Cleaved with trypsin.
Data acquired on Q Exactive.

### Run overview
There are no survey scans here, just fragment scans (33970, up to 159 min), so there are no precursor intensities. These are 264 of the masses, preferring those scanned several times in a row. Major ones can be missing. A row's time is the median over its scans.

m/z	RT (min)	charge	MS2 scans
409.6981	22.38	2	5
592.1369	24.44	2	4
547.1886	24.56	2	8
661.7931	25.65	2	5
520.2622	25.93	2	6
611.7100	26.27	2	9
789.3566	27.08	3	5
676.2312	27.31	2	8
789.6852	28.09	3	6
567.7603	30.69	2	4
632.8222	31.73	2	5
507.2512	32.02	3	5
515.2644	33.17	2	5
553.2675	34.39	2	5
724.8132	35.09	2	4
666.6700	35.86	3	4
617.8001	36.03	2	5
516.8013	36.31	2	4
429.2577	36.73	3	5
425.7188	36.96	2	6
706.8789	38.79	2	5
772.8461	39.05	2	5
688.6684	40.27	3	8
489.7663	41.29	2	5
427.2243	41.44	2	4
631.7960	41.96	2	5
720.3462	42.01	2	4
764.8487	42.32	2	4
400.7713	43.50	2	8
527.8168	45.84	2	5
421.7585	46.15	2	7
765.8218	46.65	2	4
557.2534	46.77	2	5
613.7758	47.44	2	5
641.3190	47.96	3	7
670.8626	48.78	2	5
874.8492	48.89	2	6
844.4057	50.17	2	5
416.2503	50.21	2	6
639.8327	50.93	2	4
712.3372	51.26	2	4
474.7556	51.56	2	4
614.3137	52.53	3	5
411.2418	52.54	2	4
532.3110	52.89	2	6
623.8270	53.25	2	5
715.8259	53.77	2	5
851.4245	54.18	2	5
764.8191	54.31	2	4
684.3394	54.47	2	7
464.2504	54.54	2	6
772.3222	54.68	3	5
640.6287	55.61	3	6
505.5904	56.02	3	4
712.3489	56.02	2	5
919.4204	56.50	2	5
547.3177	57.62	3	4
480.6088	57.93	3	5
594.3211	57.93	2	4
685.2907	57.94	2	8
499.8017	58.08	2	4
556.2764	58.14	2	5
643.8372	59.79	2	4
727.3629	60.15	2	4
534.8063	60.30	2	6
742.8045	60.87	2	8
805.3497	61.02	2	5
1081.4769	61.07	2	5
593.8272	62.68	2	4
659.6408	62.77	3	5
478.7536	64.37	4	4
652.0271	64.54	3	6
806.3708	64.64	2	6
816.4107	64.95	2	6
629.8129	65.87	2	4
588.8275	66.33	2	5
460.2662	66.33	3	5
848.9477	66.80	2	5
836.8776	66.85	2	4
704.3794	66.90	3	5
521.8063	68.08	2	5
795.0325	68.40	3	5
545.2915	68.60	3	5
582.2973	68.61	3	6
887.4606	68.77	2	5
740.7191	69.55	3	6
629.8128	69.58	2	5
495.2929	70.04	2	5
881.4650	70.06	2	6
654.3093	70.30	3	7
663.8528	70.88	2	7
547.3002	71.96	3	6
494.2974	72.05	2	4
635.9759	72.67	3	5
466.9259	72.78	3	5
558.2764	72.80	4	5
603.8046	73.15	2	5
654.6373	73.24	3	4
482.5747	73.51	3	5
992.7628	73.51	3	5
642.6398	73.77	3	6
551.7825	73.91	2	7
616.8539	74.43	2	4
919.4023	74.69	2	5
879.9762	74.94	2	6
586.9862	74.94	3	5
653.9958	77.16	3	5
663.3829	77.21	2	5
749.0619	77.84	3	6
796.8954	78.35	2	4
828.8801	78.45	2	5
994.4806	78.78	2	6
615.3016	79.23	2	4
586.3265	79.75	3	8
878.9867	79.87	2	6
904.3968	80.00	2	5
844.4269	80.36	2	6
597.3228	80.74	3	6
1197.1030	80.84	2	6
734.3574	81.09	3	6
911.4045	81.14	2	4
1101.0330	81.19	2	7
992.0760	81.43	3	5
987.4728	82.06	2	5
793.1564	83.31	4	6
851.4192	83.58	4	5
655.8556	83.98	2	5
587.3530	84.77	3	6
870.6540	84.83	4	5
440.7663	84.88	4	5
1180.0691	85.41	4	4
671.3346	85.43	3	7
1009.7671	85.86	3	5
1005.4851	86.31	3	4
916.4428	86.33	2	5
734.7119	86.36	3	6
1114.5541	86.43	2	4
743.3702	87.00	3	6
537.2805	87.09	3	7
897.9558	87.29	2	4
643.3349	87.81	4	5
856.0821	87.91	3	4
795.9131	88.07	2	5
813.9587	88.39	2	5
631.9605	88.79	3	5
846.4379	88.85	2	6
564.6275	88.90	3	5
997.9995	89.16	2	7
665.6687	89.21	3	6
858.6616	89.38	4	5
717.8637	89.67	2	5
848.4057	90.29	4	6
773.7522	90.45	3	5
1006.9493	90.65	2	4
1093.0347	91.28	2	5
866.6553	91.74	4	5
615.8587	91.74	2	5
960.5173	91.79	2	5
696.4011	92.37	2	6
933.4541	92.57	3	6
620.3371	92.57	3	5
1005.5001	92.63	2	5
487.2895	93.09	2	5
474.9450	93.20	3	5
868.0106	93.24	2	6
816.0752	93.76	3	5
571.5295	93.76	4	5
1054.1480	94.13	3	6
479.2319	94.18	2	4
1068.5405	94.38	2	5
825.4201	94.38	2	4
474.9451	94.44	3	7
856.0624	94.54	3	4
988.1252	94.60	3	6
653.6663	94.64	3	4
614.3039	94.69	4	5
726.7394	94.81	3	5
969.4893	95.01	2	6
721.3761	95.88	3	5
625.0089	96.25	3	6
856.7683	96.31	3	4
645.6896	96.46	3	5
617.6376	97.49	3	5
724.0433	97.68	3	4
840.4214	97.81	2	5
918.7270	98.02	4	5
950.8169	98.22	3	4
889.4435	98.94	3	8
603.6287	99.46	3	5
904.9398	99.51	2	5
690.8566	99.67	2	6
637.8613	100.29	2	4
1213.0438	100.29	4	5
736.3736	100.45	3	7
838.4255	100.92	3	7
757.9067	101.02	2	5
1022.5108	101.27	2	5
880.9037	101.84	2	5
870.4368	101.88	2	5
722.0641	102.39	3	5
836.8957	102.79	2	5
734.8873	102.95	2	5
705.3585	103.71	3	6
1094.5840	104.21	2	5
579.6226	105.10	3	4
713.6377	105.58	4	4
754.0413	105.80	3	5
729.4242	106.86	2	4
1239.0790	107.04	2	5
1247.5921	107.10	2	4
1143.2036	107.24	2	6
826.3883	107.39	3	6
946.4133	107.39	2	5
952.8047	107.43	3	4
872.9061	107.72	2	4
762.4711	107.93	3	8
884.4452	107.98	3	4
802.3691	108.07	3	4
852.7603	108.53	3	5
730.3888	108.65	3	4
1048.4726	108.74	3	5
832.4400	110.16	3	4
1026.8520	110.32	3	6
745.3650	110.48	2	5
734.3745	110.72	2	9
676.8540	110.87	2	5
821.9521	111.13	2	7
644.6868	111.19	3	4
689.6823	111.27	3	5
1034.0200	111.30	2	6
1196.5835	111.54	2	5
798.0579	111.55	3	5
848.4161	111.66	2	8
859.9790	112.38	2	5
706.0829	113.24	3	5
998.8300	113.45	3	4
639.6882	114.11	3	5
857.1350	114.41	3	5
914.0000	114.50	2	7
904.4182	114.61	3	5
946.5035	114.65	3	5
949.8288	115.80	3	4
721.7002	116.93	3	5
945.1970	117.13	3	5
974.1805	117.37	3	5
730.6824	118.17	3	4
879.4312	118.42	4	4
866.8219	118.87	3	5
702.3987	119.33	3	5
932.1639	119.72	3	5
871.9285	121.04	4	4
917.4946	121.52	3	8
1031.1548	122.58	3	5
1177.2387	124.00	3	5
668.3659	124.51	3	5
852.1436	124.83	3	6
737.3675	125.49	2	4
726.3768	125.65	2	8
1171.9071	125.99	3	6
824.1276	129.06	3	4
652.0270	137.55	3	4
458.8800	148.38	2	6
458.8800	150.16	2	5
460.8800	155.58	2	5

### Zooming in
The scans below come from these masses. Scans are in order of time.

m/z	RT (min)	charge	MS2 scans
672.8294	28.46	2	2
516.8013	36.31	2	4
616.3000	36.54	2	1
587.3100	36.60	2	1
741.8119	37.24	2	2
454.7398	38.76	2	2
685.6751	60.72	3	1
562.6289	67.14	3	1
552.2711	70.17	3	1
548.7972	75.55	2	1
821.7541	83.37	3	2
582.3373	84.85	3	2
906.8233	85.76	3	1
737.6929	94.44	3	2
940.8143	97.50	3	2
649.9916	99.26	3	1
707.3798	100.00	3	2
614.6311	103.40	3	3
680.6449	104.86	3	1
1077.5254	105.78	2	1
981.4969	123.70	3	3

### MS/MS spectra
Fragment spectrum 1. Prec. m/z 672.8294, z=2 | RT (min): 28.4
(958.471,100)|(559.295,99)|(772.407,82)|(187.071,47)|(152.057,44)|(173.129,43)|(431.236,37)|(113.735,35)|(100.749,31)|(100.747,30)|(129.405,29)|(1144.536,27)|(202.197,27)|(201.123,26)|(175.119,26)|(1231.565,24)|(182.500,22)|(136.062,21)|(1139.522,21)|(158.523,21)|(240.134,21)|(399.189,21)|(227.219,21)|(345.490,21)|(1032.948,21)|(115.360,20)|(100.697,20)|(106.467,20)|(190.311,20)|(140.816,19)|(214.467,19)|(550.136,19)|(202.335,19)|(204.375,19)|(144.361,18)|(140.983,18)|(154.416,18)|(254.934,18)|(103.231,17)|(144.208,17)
First choice: LSGEGENVQAANR 99%
Peaks accounted for: 175.119 y1; 431.236 y4; 559.295 y5; 772.407 y7; 958.471 y9; 1144.536 y11; 1231.565 y12; 201.123 b2; 240.134 b3-H2O; 173.129 a2; 187.071 internal GE

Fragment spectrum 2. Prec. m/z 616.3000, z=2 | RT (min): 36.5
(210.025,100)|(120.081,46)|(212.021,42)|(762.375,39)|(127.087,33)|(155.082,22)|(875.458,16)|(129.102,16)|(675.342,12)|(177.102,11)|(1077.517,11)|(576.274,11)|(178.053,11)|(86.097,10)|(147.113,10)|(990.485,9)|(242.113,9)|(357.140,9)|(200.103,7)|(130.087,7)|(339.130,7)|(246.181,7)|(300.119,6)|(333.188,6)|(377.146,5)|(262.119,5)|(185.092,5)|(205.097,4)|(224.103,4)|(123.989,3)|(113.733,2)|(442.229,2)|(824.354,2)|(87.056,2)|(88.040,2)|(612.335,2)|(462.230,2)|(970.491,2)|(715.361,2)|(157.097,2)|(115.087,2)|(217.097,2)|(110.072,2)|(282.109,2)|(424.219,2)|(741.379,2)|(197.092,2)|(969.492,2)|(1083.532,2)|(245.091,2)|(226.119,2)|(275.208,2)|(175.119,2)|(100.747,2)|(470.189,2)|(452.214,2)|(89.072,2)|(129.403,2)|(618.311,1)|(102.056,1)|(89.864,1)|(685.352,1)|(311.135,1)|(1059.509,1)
First choice: GPSDLSVNEGTR 99%
Peaks accounted for: 175.119 y1; 333.188 y3; 462.230 y4; 576.274 y5; 675.342 y6; 762.375 y7; 875.458 y8; 990.485 y9; 1077.517 y10; 155.082 b2; 242.113 b3; 357.140 b4; 1059.509 y10-H2O; 224.103 b3-H2O; 339.130 b4-H2O; 452.214 b5-H2O; 127.087 a2; 282.109 internal PSD-H2O; 300.119 internal PSD; 86.097 immonium L/I; 87.056 immonium N; 88.040 immonium D; 102.056 immonium E

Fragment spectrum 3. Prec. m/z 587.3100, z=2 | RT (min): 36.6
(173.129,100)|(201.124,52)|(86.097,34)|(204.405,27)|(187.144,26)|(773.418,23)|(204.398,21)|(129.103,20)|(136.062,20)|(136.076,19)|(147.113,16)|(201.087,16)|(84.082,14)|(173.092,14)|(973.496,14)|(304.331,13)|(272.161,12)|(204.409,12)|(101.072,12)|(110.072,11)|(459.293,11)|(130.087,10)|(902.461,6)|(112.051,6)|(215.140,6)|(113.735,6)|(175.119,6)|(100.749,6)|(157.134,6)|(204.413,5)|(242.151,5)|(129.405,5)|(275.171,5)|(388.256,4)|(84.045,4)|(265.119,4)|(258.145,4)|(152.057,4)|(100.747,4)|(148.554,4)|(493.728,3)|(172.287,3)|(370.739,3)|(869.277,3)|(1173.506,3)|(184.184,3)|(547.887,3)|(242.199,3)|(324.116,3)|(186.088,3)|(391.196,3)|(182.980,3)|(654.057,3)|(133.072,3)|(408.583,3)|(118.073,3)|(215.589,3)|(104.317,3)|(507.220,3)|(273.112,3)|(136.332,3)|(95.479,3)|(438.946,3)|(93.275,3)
First choice: SLAEGQEALQK 99%
Peaks accounted for: 147.113 y1; 275.171 y2; 388.256 y3; 459.293 y4; 773.418 y7; 902.461 y8; 973.496 y9; 201.124 b2; 272.161 b3; 129.103 y1-H2O; 130.087 y1-NH3; 258.145 y2-NH3; 173.129 a2; 173.092 internal AE-CO; 186.088 internal GQ; 201.087 internal AE; 242.151 internal LQ; 84.045 immonium E-H2O; 84.082 immonium K-NH3; 86.097 immonium L/I; 101.072 immonium Q

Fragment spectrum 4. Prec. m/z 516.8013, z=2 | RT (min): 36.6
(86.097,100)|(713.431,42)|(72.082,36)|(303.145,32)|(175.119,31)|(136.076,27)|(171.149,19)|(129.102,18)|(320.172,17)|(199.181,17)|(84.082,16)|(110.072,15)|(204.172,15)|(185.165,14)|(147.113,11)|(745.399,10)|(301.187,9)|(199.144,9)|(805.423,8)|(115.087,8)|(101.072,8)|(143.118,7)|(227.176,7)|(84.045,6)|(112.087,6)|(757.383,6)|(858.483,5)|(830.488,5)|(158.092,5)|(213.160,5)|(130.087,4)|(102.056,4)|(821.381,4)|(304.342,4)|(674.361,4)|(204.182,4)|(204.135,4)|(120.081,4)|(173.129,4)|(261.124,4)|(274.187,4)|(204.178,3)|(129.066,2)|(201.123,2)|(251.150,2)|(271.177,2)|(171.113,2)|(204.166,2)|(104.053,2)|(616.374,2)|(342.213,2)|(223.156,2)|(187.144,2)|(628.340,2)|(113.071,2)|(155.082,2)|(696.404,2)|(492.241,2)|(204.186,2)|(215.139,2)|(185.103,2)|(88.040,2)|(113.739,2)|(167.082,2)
First choice: RYPNLTLR 45%
Peaks accounted for: 175.119 y1; 616.374 y5; 713.431 y6; 320.172 b2; 745.399 b6; 858.483 b7; 158.092 y1-NH3; 271.177 y2-NH3; 696.404 y6-NH3; 303.145 b2-NH3; 830.488 a7; 187.144 internal LT-CO; 215.139 internal LT; 261.124 internal YP; 86.097 immonium L/I; 112.087 immonium R-NH3; 136.076 immonium Y

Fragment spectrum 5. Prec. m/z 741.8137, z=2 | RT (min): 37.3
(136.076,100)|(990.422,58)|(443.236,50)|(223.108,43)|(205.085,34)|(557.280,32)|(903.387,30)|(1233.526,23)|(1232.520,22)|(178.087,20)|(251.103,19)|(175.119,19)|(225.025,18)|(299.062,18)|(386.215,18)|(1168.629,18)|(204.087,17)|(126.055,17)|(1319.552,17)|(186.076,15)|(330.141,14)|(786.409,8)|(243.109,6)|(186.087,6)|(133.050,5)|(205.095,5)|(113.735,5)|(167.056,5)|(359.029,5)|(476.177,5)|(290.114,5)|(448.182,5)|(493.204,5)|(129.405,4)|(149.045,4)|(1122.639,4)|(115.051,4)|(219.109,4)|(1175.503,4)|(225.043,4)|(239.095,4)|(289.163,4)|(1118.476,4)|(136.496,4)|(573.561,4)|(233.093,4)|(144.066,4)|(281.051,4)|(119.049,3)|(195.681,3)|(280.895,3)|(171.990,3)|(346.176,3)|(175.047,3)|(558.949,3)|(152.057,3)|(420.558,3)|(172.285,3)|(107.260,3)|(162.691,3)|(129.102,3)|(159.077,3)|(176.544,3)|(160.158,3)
First choice: YSGGQSC[+57.0215]WNGPNR 99%
Peaks accounted for: 175.119 y1; 289.163 y2; 386.215 y3; 443.236 y4; 557.280 y5; 903.387 y7; 990.422 y8; 1118.476 y9; 1175.503 y10; 1232.520 y11; 1319.552 y12; 251.103 b2; 493.204 b5; 233.093 b2-H2O; 290.114 b3-H2O; 476.177 b5-NH3; 223.108 a2; 115.051 internal GG; 186.087 internal GQ; 243.109 internal GGQ; 330.141 internal SGGQ; 136.076 immonium Y; 1233.526 y11 iso1

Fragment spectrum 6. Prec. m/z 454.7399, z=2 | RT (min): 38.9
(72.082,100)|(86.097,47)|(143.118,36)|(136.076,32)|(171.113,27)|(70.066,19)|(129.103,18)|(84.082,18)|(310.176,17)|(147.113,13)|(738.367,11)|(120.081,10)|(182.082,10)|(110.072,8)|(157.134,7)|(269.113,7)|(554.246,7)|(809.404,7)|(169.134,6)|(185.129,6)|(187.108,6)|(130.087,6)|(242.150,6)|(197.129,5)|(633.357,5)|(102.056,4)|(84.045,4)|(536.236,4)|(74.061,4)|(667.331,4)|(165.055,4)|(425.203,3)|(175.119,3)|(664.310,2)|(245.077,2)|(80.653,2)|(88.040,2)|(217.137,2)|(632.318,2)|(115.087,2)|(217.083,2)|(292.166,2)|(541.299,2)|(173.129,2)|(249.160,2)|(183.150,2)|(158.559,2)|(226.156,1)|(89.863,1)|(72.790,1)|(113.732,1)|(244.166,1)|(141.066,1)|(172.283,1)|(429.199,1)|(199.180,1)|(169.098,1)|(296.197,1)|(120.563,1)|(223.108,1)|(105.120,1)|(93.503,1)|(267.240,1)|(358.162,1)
First choice: VAAIEDYK 99%
Peaks accounted for: 147.113 y1; 310.176 y2; 425.203 y3; 554.246 y4; 667.331 y5; 738.367 y6; 809.404 y7; 171.113 b2; 242.150 b3; 129.103 y1-H2O; 130.087 y1-NH3; 292.166 y2-H2O; 536.236 y4-H2O; 269.113 y4-NH3++; 143.118 a2; 157.134 internal AI-CO; 185.129 internal AI; 217.083 internal ED-CO; 245.077 internal ED; 358.162 internal IED; 429.199 internal AIED; 72.082 immonium V; 84.045 immonium E-H2O; 84.082 immonium K-NH3; 86.097 immonium L/I; 88.040 immonium D; 102.056 immonium E; 136.076 immonium Y

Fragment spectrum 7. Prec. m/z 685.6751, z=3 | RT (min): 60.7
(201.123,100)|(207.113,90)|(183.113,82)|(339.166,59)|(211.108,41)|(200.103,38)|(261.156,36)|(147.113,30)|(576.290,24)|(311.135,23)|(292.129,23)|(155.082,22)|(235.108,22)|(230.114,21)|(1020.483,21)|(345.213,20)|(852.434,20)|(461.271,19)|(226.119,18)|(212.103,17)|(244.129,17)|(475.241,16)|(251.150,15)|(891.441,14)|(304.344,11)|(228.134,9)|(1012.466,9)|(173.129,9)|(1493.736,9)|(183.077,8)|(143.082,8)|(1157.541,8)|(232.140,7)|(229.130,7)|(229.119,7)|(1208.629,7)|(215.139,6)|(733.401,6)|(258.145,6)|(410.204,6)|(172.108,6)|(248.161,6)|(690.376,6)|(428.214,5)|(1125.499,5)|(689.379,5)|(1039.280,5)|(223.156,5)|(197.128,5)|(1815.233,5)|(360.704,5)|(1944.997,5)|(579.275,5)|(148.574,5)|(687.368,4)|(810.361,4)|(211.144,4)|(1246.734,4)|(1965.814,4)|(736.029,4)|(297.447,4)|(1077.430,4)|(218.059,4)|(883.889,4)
First choice: EVQAQIDLHESDIDSLNK picked at isotope +1 99%
Peaks accounted for: 147.113 y1; 261.156 y2; 461.271 y4; 689.379 y6; 891.441 y8; 1020.483 y9; 1157.541 y10; 579.275 y10++; 229.119 b2; 428.214 b4; 244.129 y2-NH3; 211.108 b2-H2O; 339.166 b3-H2O; 410.204 b4-H2O; 201.123 a2

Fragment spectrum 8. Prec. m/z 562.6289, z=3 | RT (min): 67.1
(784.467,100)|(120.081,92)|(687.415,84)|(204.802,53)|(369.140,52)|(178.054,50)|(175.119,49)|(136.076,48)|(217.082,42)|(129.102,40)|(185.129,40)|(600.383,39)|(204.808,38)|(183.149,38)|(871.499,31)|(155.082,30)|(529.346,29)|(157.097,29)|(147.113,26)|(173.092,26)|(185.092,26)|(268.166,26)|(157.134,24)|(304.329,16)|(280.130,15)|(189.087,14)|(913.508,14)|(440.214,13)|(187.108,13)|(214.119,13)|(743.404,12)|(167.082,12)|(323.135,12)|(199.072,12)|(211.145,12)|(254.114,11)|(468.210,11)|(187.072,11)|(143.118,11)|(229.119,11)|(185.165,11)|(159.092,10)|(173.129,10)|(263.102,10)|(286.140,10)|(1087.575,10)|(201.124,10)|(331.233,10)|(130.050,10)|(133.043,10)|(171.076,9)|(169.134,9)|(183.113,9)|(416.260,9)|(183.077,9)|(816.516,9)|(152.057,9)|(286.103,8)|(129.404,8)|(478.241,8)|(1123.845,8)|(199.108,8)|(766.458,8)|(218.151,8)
First choice: EAADVISESPSALQLR 99%
Peaks accounted for: 175.119 y1; 416.260 y3; 529.346 y4; 600.383 y5; 687.415 y6; 784.467 y7; 871.499 y8; 1087.575 y10; 743.404 y14++; 766.458 y7-H2O; 183.077 b2-H2O; 254.114 b3-H2O; 369.140 b4-H2O; 468.210 b5-H2O; 173.092 a2; 286.140 internal ADV

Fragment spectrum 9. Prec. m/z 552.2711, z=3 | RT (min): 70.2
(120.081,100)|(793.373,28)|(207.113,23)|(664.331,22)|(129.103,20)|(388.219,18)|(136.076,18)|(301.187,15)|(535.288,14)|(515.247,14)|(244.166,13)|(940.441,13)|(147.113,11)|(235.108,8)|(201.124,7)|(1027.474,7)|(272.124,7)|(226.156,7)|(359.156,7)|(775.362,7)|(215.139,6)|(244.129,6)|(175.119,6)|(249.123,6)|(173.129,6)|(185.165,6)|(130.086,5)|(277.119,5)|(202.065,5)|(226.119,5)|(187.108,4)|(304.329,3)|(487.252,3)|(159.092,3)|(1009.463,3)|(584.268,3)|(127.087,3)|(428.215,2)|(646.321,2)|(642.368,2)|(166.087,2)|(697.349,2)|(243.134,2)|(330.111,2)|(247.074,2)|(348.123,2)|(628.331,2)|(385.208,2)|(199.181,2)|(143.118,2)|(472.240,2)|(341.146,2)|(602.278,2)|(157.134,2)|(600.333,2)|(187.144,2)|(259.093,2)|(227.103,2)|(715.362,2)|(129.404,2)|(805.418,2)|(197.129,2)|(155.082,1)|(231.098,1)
First choice: DKDGVISFEEFSGPK 99%
Peaks accounted for: 147.113 y1; 244.166 y2; 301.187 y3; 388.219 y4; 535.288 y5; 664.331 y6; 793.373 y7; 940.441 y8; 1027.474 y9; 244.129 b2; 359.156 b3; 515.247 b5; 628.331 b6; 715.362 b7; 129.103 y1-H2O; 130.086 y1-NH3; 226.156 y2-H2O; 646.321 y6-H2O; 775.362 y7-H2O; 1009.463 y9-H2O; 226.119 b2-H2O; 227.103 b2-NH3; 341.146 b3-H2O; 249.123 b5-H2O++; 697.349 b7-H2O; 487.252 a5; 600.333 a6; 127.087 internal GP-CO; 155.082 internal GP; 173.129 internal IS-CO; 201.124 internal IS; 207.113 internal SF-CO; 231.098 internal EE-CO; 235.108 internal SF; 259.093 internal EE; 272.124 internal DGV; 277.119 internal FE; 385.208 internal DGVI; 120.081 immonium F

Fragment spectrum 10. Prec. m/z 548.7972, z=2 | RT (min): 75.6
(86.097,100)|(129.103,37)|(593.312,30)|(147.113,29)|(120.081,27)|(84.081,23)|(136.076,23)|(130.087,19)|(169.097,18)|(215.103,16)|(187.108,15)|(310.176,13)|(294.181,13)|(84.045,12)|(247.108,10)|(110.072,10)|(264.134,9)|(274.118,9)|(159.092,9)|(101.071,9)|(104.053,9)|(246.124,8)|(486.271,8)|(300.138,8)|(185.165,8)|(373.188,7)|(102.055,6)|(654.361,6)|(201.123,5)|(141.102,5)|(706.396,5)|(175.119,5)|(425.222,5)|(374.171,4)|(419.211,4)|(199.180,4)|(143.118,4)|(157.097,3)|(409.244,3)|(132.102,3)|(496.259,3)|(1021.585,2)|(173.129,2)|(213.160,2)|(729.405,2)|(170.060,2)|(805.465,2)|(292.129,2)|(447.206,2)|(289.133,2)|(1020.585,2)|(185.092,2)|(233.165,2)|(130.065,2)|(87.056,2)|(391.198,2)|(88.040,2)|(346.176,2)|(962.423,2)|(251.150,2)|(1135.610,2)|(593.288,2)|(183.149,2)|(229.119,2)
First choice: QYVIPAMFK 99%
Peaks accounted for: 147.113 y1; 294.181 y2; 425.222 y3; 496.259 y4; 593.312 y5; 706.396 y6; 805.465 y7; 292.129 b2; 391.198 b3; 129.103 y1-H2O; 130.087 y1-NH3; 274.118 b2-H2O; 373.188 b3-H2O; 374.171 b3-NH3; 486.271 b4-H2O; 654.361 b6-H2O; 101.071 a1; 264.134 a2; 141.102 internal PA-CO; 169.097 internal PA; 185.165 internal VI-CO; 213.160 internal VI; 300.138 internal PAM; 447.206 internal PAMF; 84.045 immonium Q-NH3; 84.081 immonium K-NH3; 86.097 immonium L/I; 104.053 immonium M; 120.081 immonium F; 136.076 immonium Y

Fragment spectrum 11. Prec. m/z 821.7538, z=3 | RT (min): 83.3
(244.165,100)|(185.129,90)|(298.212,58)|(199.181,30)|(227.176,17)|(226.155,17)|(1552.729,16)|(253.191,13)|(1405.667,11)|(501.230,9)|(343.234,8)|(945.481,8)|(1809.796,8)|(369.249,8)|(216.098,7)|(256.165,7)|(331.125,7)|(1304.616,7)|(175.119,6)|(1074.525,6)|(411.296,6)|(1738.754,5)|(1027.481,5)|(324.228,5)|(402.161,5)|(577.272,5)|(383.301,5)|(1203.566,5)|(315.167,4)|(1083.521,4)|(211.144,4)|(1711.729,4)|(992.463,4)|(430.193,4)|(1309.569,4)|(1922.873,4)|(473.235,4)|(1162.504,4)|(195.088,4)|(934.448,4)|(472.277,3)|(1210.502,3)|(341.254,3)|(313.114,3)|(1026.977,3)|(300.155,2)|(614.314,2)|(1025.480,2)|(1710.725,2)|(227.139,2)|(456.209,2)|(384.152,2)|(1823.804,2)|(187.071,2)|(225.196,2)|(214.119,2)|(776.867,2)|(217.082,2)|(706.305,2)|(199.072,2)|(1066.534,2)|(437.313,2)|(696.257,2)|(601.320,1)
First choice: ALLLADTNVFTTEEGMREEVPK 75%
Peaks accounted for: 244.165 y2; 343.234 y3; 472.277 y4; 601.320 y5; 945.481 y8; 1074.525 y9; 1203.566 y10; 1304.616 y11; 1405.667 y12; 1552.729 y13; 776.867 y13++; 1026.977 y18++; 1083.521 y19++; 185.129 b2; 298.212 b3; 411.296 b4; 226.155 y2-H2O; 227.139 y2-NH3; 383.301 a4; 187.071 internal AD; 199.072 internal DT-H2O; 199.181 internal LL-CO; 214.119 internal NV; 216.098 internal TN; 217.082 internal DT; 227.176 internal LL; 300.155 internal LAD; 313.114 internal DTN-H2O; 315.167 internal TNV; 331.125 internal DTN; 402.161 internal ADTN; 430.193 internal DTNV; 1027.481 y18++ iso1

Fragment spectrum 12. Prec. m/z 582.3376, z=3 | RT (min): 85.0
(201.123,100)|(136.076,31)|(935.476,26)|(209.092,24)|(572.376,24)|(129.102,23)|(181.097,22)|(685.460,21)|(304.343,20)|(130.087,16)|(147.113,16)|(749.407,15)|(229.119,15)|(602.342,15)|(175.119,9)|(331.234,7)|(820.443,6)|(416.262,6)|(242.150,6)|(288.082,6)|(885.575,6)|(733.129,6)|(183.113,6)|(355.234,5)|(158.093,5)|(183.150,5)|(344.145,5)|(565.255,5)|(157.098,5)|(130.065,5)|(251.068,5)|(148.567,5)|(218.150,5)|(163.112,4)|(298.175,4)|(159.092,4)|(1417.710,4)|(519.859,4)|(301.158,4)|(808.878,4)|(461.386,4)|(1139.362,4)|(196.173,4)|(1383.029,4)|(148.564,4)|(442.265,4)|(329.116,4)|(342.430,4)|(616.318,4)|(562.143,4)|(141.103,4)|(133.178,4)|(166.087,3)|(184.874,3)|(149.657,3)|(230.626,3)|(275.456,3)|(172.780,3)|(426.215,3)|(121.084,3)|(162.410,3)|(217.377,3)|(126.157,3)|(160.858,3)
First choice: unknown

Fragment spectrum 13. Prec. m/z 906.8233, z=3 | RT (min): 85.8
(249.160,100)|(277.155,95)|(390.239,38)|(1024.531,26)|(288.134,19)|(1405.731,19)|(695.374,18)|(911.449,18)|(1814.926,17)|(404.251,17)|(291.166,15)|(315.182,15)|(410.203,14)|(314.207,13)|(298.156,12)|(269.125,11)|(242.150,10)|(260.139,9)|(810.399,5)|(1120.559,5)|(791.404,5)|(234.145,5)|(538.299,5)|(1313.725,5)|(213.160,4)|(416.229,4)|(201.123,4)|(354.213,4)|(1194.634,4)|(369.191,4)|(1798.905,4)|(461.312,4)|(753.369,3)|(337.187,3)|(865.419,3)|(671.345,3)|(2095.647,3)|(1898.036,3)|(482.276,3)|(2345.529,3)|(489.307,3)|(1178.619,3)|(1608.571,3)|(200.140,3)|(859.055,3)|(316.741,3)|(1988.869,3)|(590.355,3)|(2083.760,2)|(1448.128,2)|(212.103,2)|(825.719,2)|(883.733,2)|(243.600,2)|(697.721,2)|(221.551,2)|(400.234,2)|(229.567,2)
First choice: YILVTWKPPSQPNGIITDYQLGSK 99%
Peaks accounted for: 234.145 y2; 291.166 y3; 404.251 y4; 695.374 y6; 810.399 y7; 911.449 y8; 1024.531 y9; 1194.634 y11; 1405.731 y13; 1814.926 y17; 277.155 b2; 390.239 b3; 489.307 b4; 590.355 b5; 1313.725 b11; 249.160 a2; 461.312 a4; 201.123 internal VT; 212.103 internal PN; 213.160 internal LV; 242.150 internal QL; 260.139 internal TW-CO; 269.125 internal PNG; 288.134 internal TW; 314.207 internal LVT; 315.182 internal WK; 410.203 internal PPSQ; 416.229 internal TWK

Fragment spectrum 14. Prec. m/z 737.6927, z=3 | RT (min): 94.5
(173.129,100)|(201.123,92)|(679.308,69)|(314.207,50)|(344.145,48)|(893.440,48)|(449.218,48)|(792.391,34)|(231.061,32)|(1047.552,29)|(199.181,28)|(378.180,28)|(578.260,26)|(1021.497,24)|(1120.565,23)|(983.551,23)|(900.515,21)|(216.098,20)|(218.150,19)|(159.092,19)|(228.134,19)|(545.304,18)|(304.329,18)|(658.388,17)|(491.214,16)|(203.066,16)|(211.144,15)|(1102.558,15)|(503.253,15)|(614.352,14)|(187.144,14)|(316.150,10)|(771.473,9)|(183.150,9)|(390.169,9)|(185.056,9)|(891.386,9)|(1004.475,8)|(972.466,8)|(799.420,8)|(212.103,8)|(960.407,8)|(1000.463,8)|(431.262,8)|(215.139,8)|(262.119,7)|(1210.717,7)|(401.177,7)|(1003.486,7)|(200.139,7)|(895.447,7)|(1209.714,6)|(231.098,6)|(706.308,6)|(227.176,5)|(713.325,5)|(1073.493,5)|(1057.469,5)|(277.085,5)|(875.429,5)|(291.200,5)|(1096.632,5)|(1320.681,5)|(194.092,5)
First choice: DDLFNTNASIVQTLTEAC[+57.0215]AK 99%
Peaks accounted for: 218.150 y2; 378.180 y3; 449.218 y4; 578.260 y5; 679.308 y6; 792.391 y7; 893.440 y8; 1021.497 y9; 1120.565 y10; 1320.681 y12; 231.061 b2; 344.145 b3; 491.214 b4; 706.308 b6; 891.386 b8; 200.139 y2-H2O; 201.123 y2-NH3; 875.429 y8-H2O; 1003.486 y9-H2O; 1004.475 y9-NH3; 1102.558 y10-H2O; 960.407 b9-H2O; 1073.493 b10-H2O; 203.066 a2; 316.150 a3; 187.144 internal TL-CO; 215.139 internal TL; 216.098 internal NT; 228.134 internal VQ; 231.098 internal TE; 262.119 internal FN; 401.177 internal NTNA

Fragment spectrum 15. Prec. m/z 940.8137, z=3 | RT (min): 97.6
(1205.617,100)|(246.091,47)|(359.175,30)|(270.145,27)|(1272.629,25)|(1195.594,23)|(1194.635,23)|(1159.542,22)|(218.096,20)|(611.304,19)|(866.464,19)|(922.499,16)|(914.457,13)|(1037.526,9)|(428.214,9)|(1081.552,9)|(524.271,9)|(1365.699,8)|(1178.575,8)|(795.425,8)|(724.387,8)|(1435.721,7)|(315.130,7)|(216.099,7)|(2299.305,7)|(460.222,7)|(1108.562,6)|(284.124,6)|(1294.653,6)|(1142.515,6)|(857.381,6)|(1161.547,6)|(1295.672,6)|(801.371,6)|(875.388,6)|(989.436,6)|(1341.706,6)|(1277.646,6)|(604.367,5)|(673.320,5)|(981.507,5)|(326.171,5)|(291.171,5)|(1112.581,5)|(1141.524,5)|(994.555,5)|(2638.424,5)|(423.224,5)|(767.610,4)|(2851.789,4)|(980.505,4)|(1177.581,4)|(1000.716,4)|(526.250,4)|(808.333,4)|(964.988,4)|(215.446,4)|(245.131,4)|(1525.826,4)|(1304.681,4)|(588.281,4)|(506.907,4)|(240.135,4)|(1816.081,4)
First choice: NMITGASQADVALIMVPADGNFTTAIAK 99%
Peaks accounted for: 604.367 y6; 922.499 y9; 1037.526 y10; 1108.562 y11; 1205.617 y12; 1304.681 y13; 1435.721 y14; 246.091 b2; 359.175 b3; 460.222 b4; 588.281 b6; 989.436 b10; 1159.542 b12; 1272.629 b13; 857.381 b9-NH3; 1141.524 b12-H2O; 1142.515 b12-NH3; 218.096 a2; 216.099 internal SQ; 245.131 internal MI; 284.124 internal PAD; 315.130 internal QAD

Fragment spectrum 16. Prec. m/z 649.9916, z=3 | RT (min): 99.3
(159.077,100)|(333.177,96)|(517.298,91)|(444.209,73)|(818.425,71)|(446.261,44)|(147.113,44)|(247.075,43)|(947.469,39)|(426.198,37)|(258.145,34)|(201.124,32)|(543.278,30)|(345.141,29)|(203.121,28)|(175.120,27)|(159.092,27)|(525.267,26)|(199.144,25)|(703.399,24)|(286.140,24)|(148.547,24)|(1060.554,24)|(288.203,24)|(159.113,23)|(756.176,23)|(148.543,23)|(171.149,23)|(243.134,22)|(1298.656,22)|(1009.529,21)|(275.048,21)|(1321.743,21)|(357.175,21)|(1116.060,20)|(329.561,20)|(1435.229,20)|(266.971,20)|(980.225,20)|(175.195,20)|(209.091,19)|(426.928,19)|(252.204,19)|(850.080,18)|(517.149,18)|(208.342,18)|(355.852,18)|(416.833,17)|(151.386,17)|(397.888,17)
First choice: SAADVVVMDLEDSVAIGEK 99%
Peaks accounted for: 147.113 y1; 333.177 y3; 446.261 y4; 517.298 y5; 703.399 y7; 818.425 y8; 947.469 y9; 1060.554 y10; 159.077 b2; 345.141 b4; 444.209 b5; 543.278 b6; 258.145 y2-H2O; 426.198 b5-H2O; 525.267 b6-H2O; 171.149 internal VV-CO; 199.144 internal VV; 243.134 internal LE; 247.075 internal MD; 286.140 internal ADV; 357.175 internal AADV

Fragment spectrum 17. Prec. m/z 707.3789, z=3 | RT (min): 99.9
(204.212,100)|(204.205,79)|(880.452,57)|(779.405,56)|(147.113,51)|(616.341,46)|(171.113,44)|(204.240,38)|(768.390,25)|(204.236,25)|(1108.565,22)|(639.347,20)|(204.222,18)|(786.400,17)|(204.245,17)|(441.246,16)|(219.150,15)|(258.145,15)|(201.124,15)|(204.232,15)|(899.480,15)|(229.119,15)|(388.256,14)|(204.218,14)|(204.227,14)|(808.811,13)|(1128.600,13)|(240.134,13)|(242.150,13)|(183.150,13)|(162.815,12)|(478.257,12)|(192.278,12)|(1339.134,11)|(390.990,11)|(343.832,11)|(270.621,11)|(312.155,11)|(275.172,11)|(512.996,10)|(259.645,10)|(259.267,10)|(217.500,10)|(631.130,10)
First choice: GLGTASGLEILDLTYNNLQK 99%
Peaks accounted for: 147.113 y1; 275.172 y2; 388.256 y3; 616.341 y5; 779.405 y6; 880.452 y7; 1108.565 y9; 171.113 b2; 786.400 b9; 899.480 b10; 258.145 y2-NH3; 639.347 b8-H2O; 768.390 b9-H2O; 201.124 internal LD-CO; 229.119 internal LD; 242.150 internal LQ

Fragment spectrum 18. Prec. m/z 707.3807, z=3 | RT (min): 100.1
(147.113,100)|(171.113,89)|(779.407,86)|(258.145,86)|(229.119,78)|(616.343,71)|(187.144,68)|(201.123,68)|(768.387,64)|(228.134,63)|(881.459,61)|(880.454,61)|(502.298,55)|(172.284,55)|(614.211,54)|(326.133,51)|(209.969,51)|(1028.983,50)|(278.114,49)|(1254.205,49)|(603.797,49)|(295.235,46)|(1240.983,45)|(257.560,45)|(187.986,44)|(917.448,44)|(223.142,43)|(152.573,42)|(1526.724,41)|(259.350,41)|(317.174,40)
The same precursor as scan 17 and at about the same time. Recurring here: scan 17's b2, y1, y5, y6 and y7.
First choice: GLGTASGLEILDLTYNNLQK 90%
Peaks accounted for: 147.113 y1; 502.298 y4; 616.343 y5; 779.407 y6; 880.454 y7; 171.113 b2; 228.134 b3; 258.145 y2-NH3; 768.387 b9-H2O; 201.123 internal LD-CO; 229.119 internal LD; 278.114 internal YN; 881.459 y7 iso1

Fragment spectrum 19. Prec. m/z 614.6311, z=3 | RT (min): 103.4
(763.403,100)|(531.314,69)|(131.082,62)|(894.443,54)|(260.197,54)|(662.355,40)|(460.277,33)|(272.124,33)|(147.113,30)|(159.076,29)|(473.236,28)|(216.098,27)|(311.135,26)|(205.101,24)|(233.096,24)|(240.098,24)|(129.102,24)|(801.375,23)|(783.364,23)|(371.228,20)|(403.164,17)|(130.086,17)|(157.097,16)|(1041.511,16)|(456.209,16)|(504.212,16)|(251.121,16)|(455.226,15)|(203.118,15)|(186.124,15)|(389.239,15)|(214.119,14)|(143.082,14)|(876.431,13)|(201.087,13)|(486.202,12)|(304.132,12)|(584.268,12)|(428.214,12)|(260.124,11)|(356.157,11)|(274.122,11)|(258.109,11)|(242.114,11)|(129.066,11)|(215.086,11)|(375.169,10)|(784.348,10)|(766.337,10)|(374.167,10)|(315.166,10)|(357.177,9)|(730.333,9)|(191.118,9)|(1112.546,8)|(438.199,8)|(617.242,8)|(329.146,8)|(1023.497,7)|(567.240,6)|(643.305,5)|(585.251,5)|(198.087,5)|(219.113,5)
First choice: SATNVEQAFMTMAAEIK 99%
Peaks accounted for: 147.113 y1; 260.197 y2; 389.239 y3; 460.277 y4; 531.314 y5; 662.355 y6; 763.403 y7; 894.443 y8; 1041.511 y9; 1112.546 y10; 159.076 b2; 260.124 b3; 374.167 b4; 473.236 b5; 730.333 b7; 801.375 b8; 129.102 y1-H2O; 130.086 y1-NH3; 371.228 y3-H2O; 876.431 y8-H2O; 1023.497 y9-H2O; 242.114 b3-H2O; 356.157 b4-H2O; 455.226 b5-H2O; 456.209 b5-NH3; 584.268 b6-H2O; 585.251 b6-NH3; 783.364 b8-H2O; 784.348 b8-NH3; 131.082 a2; 143.082 internal AA; 186.124 internal NV-CO; 191.118 internal AF-CO; 198.087 internal TN-H2O; 201.087 internal AE; 205.101 internal MT-CO; 214.119 internal NV; 215.086 internal MT-H2O; 216.098 internal TN; 219.113 internal AF; 233.096 internal MT; 240.098 internal EQ-H2O; 258.109 internal EQ; 272.124 internal AAE; 274.122 internal MAA; 304.132 internal TMA; 311.135 internal EQA-H2O; 315.166 internal TNV; 329.146 internal EQA; 357.177 internal VEQ; 375.169 internal TMAA; 403.164 internal MAAE; 428.214 internal VEQA

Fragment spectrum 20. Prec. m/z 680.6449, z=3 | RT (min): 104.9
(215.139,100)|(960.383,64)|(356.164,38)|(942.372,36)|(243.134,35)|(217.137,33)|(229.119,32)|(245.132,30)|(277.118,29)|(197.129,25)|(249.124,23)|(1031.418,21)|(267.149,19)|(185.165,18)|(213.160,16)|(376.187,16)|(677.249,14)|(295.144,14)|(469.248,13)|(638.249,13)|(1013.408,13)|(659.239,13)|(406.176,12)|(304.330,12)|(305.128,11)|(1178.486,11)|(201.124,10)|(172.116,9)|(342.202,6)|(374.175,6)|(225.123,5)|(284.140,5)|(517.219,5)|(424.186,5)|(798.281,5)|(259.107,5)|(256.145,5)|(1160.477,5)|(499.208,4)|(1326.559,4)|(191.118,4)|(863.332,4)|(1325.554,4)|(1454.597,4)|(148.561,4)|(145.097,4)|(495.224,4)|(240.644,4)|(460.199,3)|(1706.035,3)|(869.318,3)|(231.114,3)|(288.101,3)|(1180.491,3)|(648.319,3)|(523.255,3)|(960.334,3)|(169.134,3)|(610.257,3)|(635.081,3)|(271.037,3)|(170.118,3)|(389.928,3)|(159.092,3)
First choice: EIMLVEFFAPWC[+57.0215]GH[+15.9949]C[+57.0215]K 65%
Peaks accounted for: 460.199 y3; 517.219 y4; 677.249 y5; 863.332 y6; 960.383 y7; 1031.418 y8; 1178.486 y9; 1325.554 y10; 1454.597 y11; 243.134 b2; 374.175 b3; 499.208 y4-H2O; 225.123 b2-H2O; 356.164 b3-H2O; 469.248 b4-H2O; 215.139 a2; 185.165 internal LV-CO; 201.124 internal VE-CO; 213.160 internal LV; 217.137 internal IM-CO; 229.119 internal VE; 245.132 internal IM; 249.124 internal EF-CO; 256.145 internal PW-CO; 259.107 internal EF-H2O; 267.149 internal FF-CO; 277.118 internal EF; 284.140 internal PW; 295.144 internal FF; 342.202 internal LVE; 376.187 internal VEF; 406.176 internal EFF-H2O; 424.186 internal EFF; 495.224 internal EFFA; 523.255 internal VEFF; 159.092 immonium W; 1326.559 y10 iso1

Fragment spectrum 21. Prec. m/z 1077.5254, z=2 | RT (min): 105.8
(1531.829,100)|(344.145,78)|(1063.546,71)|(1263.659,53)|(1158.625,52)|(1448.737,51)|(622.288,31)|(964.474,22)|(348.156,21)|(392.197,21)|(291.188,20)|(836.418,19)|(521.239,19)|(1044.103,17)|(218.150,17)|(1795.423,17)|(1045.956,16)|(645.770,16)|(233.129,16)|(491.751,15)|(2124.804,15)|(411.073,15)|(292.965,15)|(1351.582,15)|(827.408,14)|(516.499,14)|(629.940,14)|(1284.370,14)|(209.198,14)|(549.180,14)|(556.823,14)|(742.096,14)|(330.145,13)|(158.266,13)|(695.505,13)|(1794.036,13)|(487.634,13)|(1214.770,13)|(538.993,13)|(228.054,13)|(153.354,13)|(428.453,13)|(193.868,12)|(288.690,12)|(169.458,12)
Against scan 14, the neutral mass is about 57.02 Da lighter. Recurring here: that scan's b3 and y2. Shifted by that mass: scan 14's y4 to 392.197, y5 to 521.239, y6 to 622.288, y8 to 836.418, y9 to 964.474.
First choice: DDLFNTNASIVQTLTEACAK 99%
Peaks accounted for: 218.150 y2; 392.197 y4; 521.239 y5; 622.288 y6; 836.418 y8; 964.474 y9; 1063.546 y10; 1263.659 y12; 1448.737 y14; 344.145 b3; 1158.625 y11-H2O

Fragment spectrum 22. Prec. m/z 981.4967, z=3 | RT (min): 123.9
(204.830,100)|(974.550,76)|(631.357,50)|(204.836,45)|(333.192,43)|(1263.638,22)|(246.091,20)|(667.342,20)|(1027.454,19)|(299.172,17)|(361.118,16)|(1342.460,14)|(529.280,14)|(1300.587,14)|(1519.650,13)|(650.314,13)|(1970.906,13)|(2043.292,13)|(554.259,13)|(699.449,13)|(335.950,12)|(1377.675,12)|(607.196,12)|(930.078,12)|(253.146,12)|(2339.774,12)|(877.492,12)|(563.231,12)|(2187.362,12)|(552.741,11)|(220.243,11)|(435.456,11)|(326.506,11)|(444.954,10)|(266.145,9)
First choice: NMDPLNDNIIALLQNSSDPFVGQLWK 90%
Peaks accounted for: 333.192 y2; 631.357 y5; 877.492 y7; 974.550 y8; 1263.638 y11; 1377.675 y12; 246.091 b2; 361.118 b3; 1027.454 b9; 299.172 internal GQL; 529.280 internal PFVGQ; 554.259 internal PLNDN; 667.342 internal PLNDNI

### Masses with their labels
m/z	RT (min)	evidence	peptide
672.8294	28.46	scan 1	LSGEGENVQAANR
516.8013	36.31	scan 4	RYPNLTLR (only a guess)
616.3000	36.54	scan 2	GPSDLSVNEGTR
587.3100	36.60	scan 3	SLAEGQEALQK
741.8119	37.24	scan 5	YSGGQSC[+57.0215]WNGPNR
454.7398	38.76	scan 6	VAAIEDYK
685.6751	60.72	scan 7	EVQAQIDLHESDIDSLNK picked at isotope +1
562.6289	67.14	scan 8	EAADVISESPSALQLR
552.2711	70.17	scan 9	DKDGVISFEEFSGPK
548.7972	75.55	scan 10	QYVIPAMFK
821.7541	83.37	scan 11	ALLLADTNVFTTEEGMREEVPK (uncertain)
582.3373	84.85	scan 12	not assigned
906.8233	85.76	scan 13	YILVTWKPPSQPNGIITDYQLGSK
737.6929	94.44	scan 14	DDLFNTNASIVQTLTEAC[+57.0215]AK
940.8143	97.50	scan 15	NMITGASQADVALIMVPADGNFTTAIAK
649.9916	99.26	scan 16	SAADVVVMDLEDSVAIGEK
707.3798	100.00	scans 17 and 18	GLGTASGLEILDLTYNNLQK
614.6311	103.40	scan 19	SATNVEQAFMTMAAEIK
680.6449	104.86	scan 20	EIMLVEFFAPWC[+57.0215]GH[+15.9949]C[+57.0215]K (uncertain)
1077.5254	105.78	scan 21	DDLFNTNASIVQTLTEACAK
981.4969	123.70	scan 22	NMDPLNDNIIALLQNSSDPFVGQLWK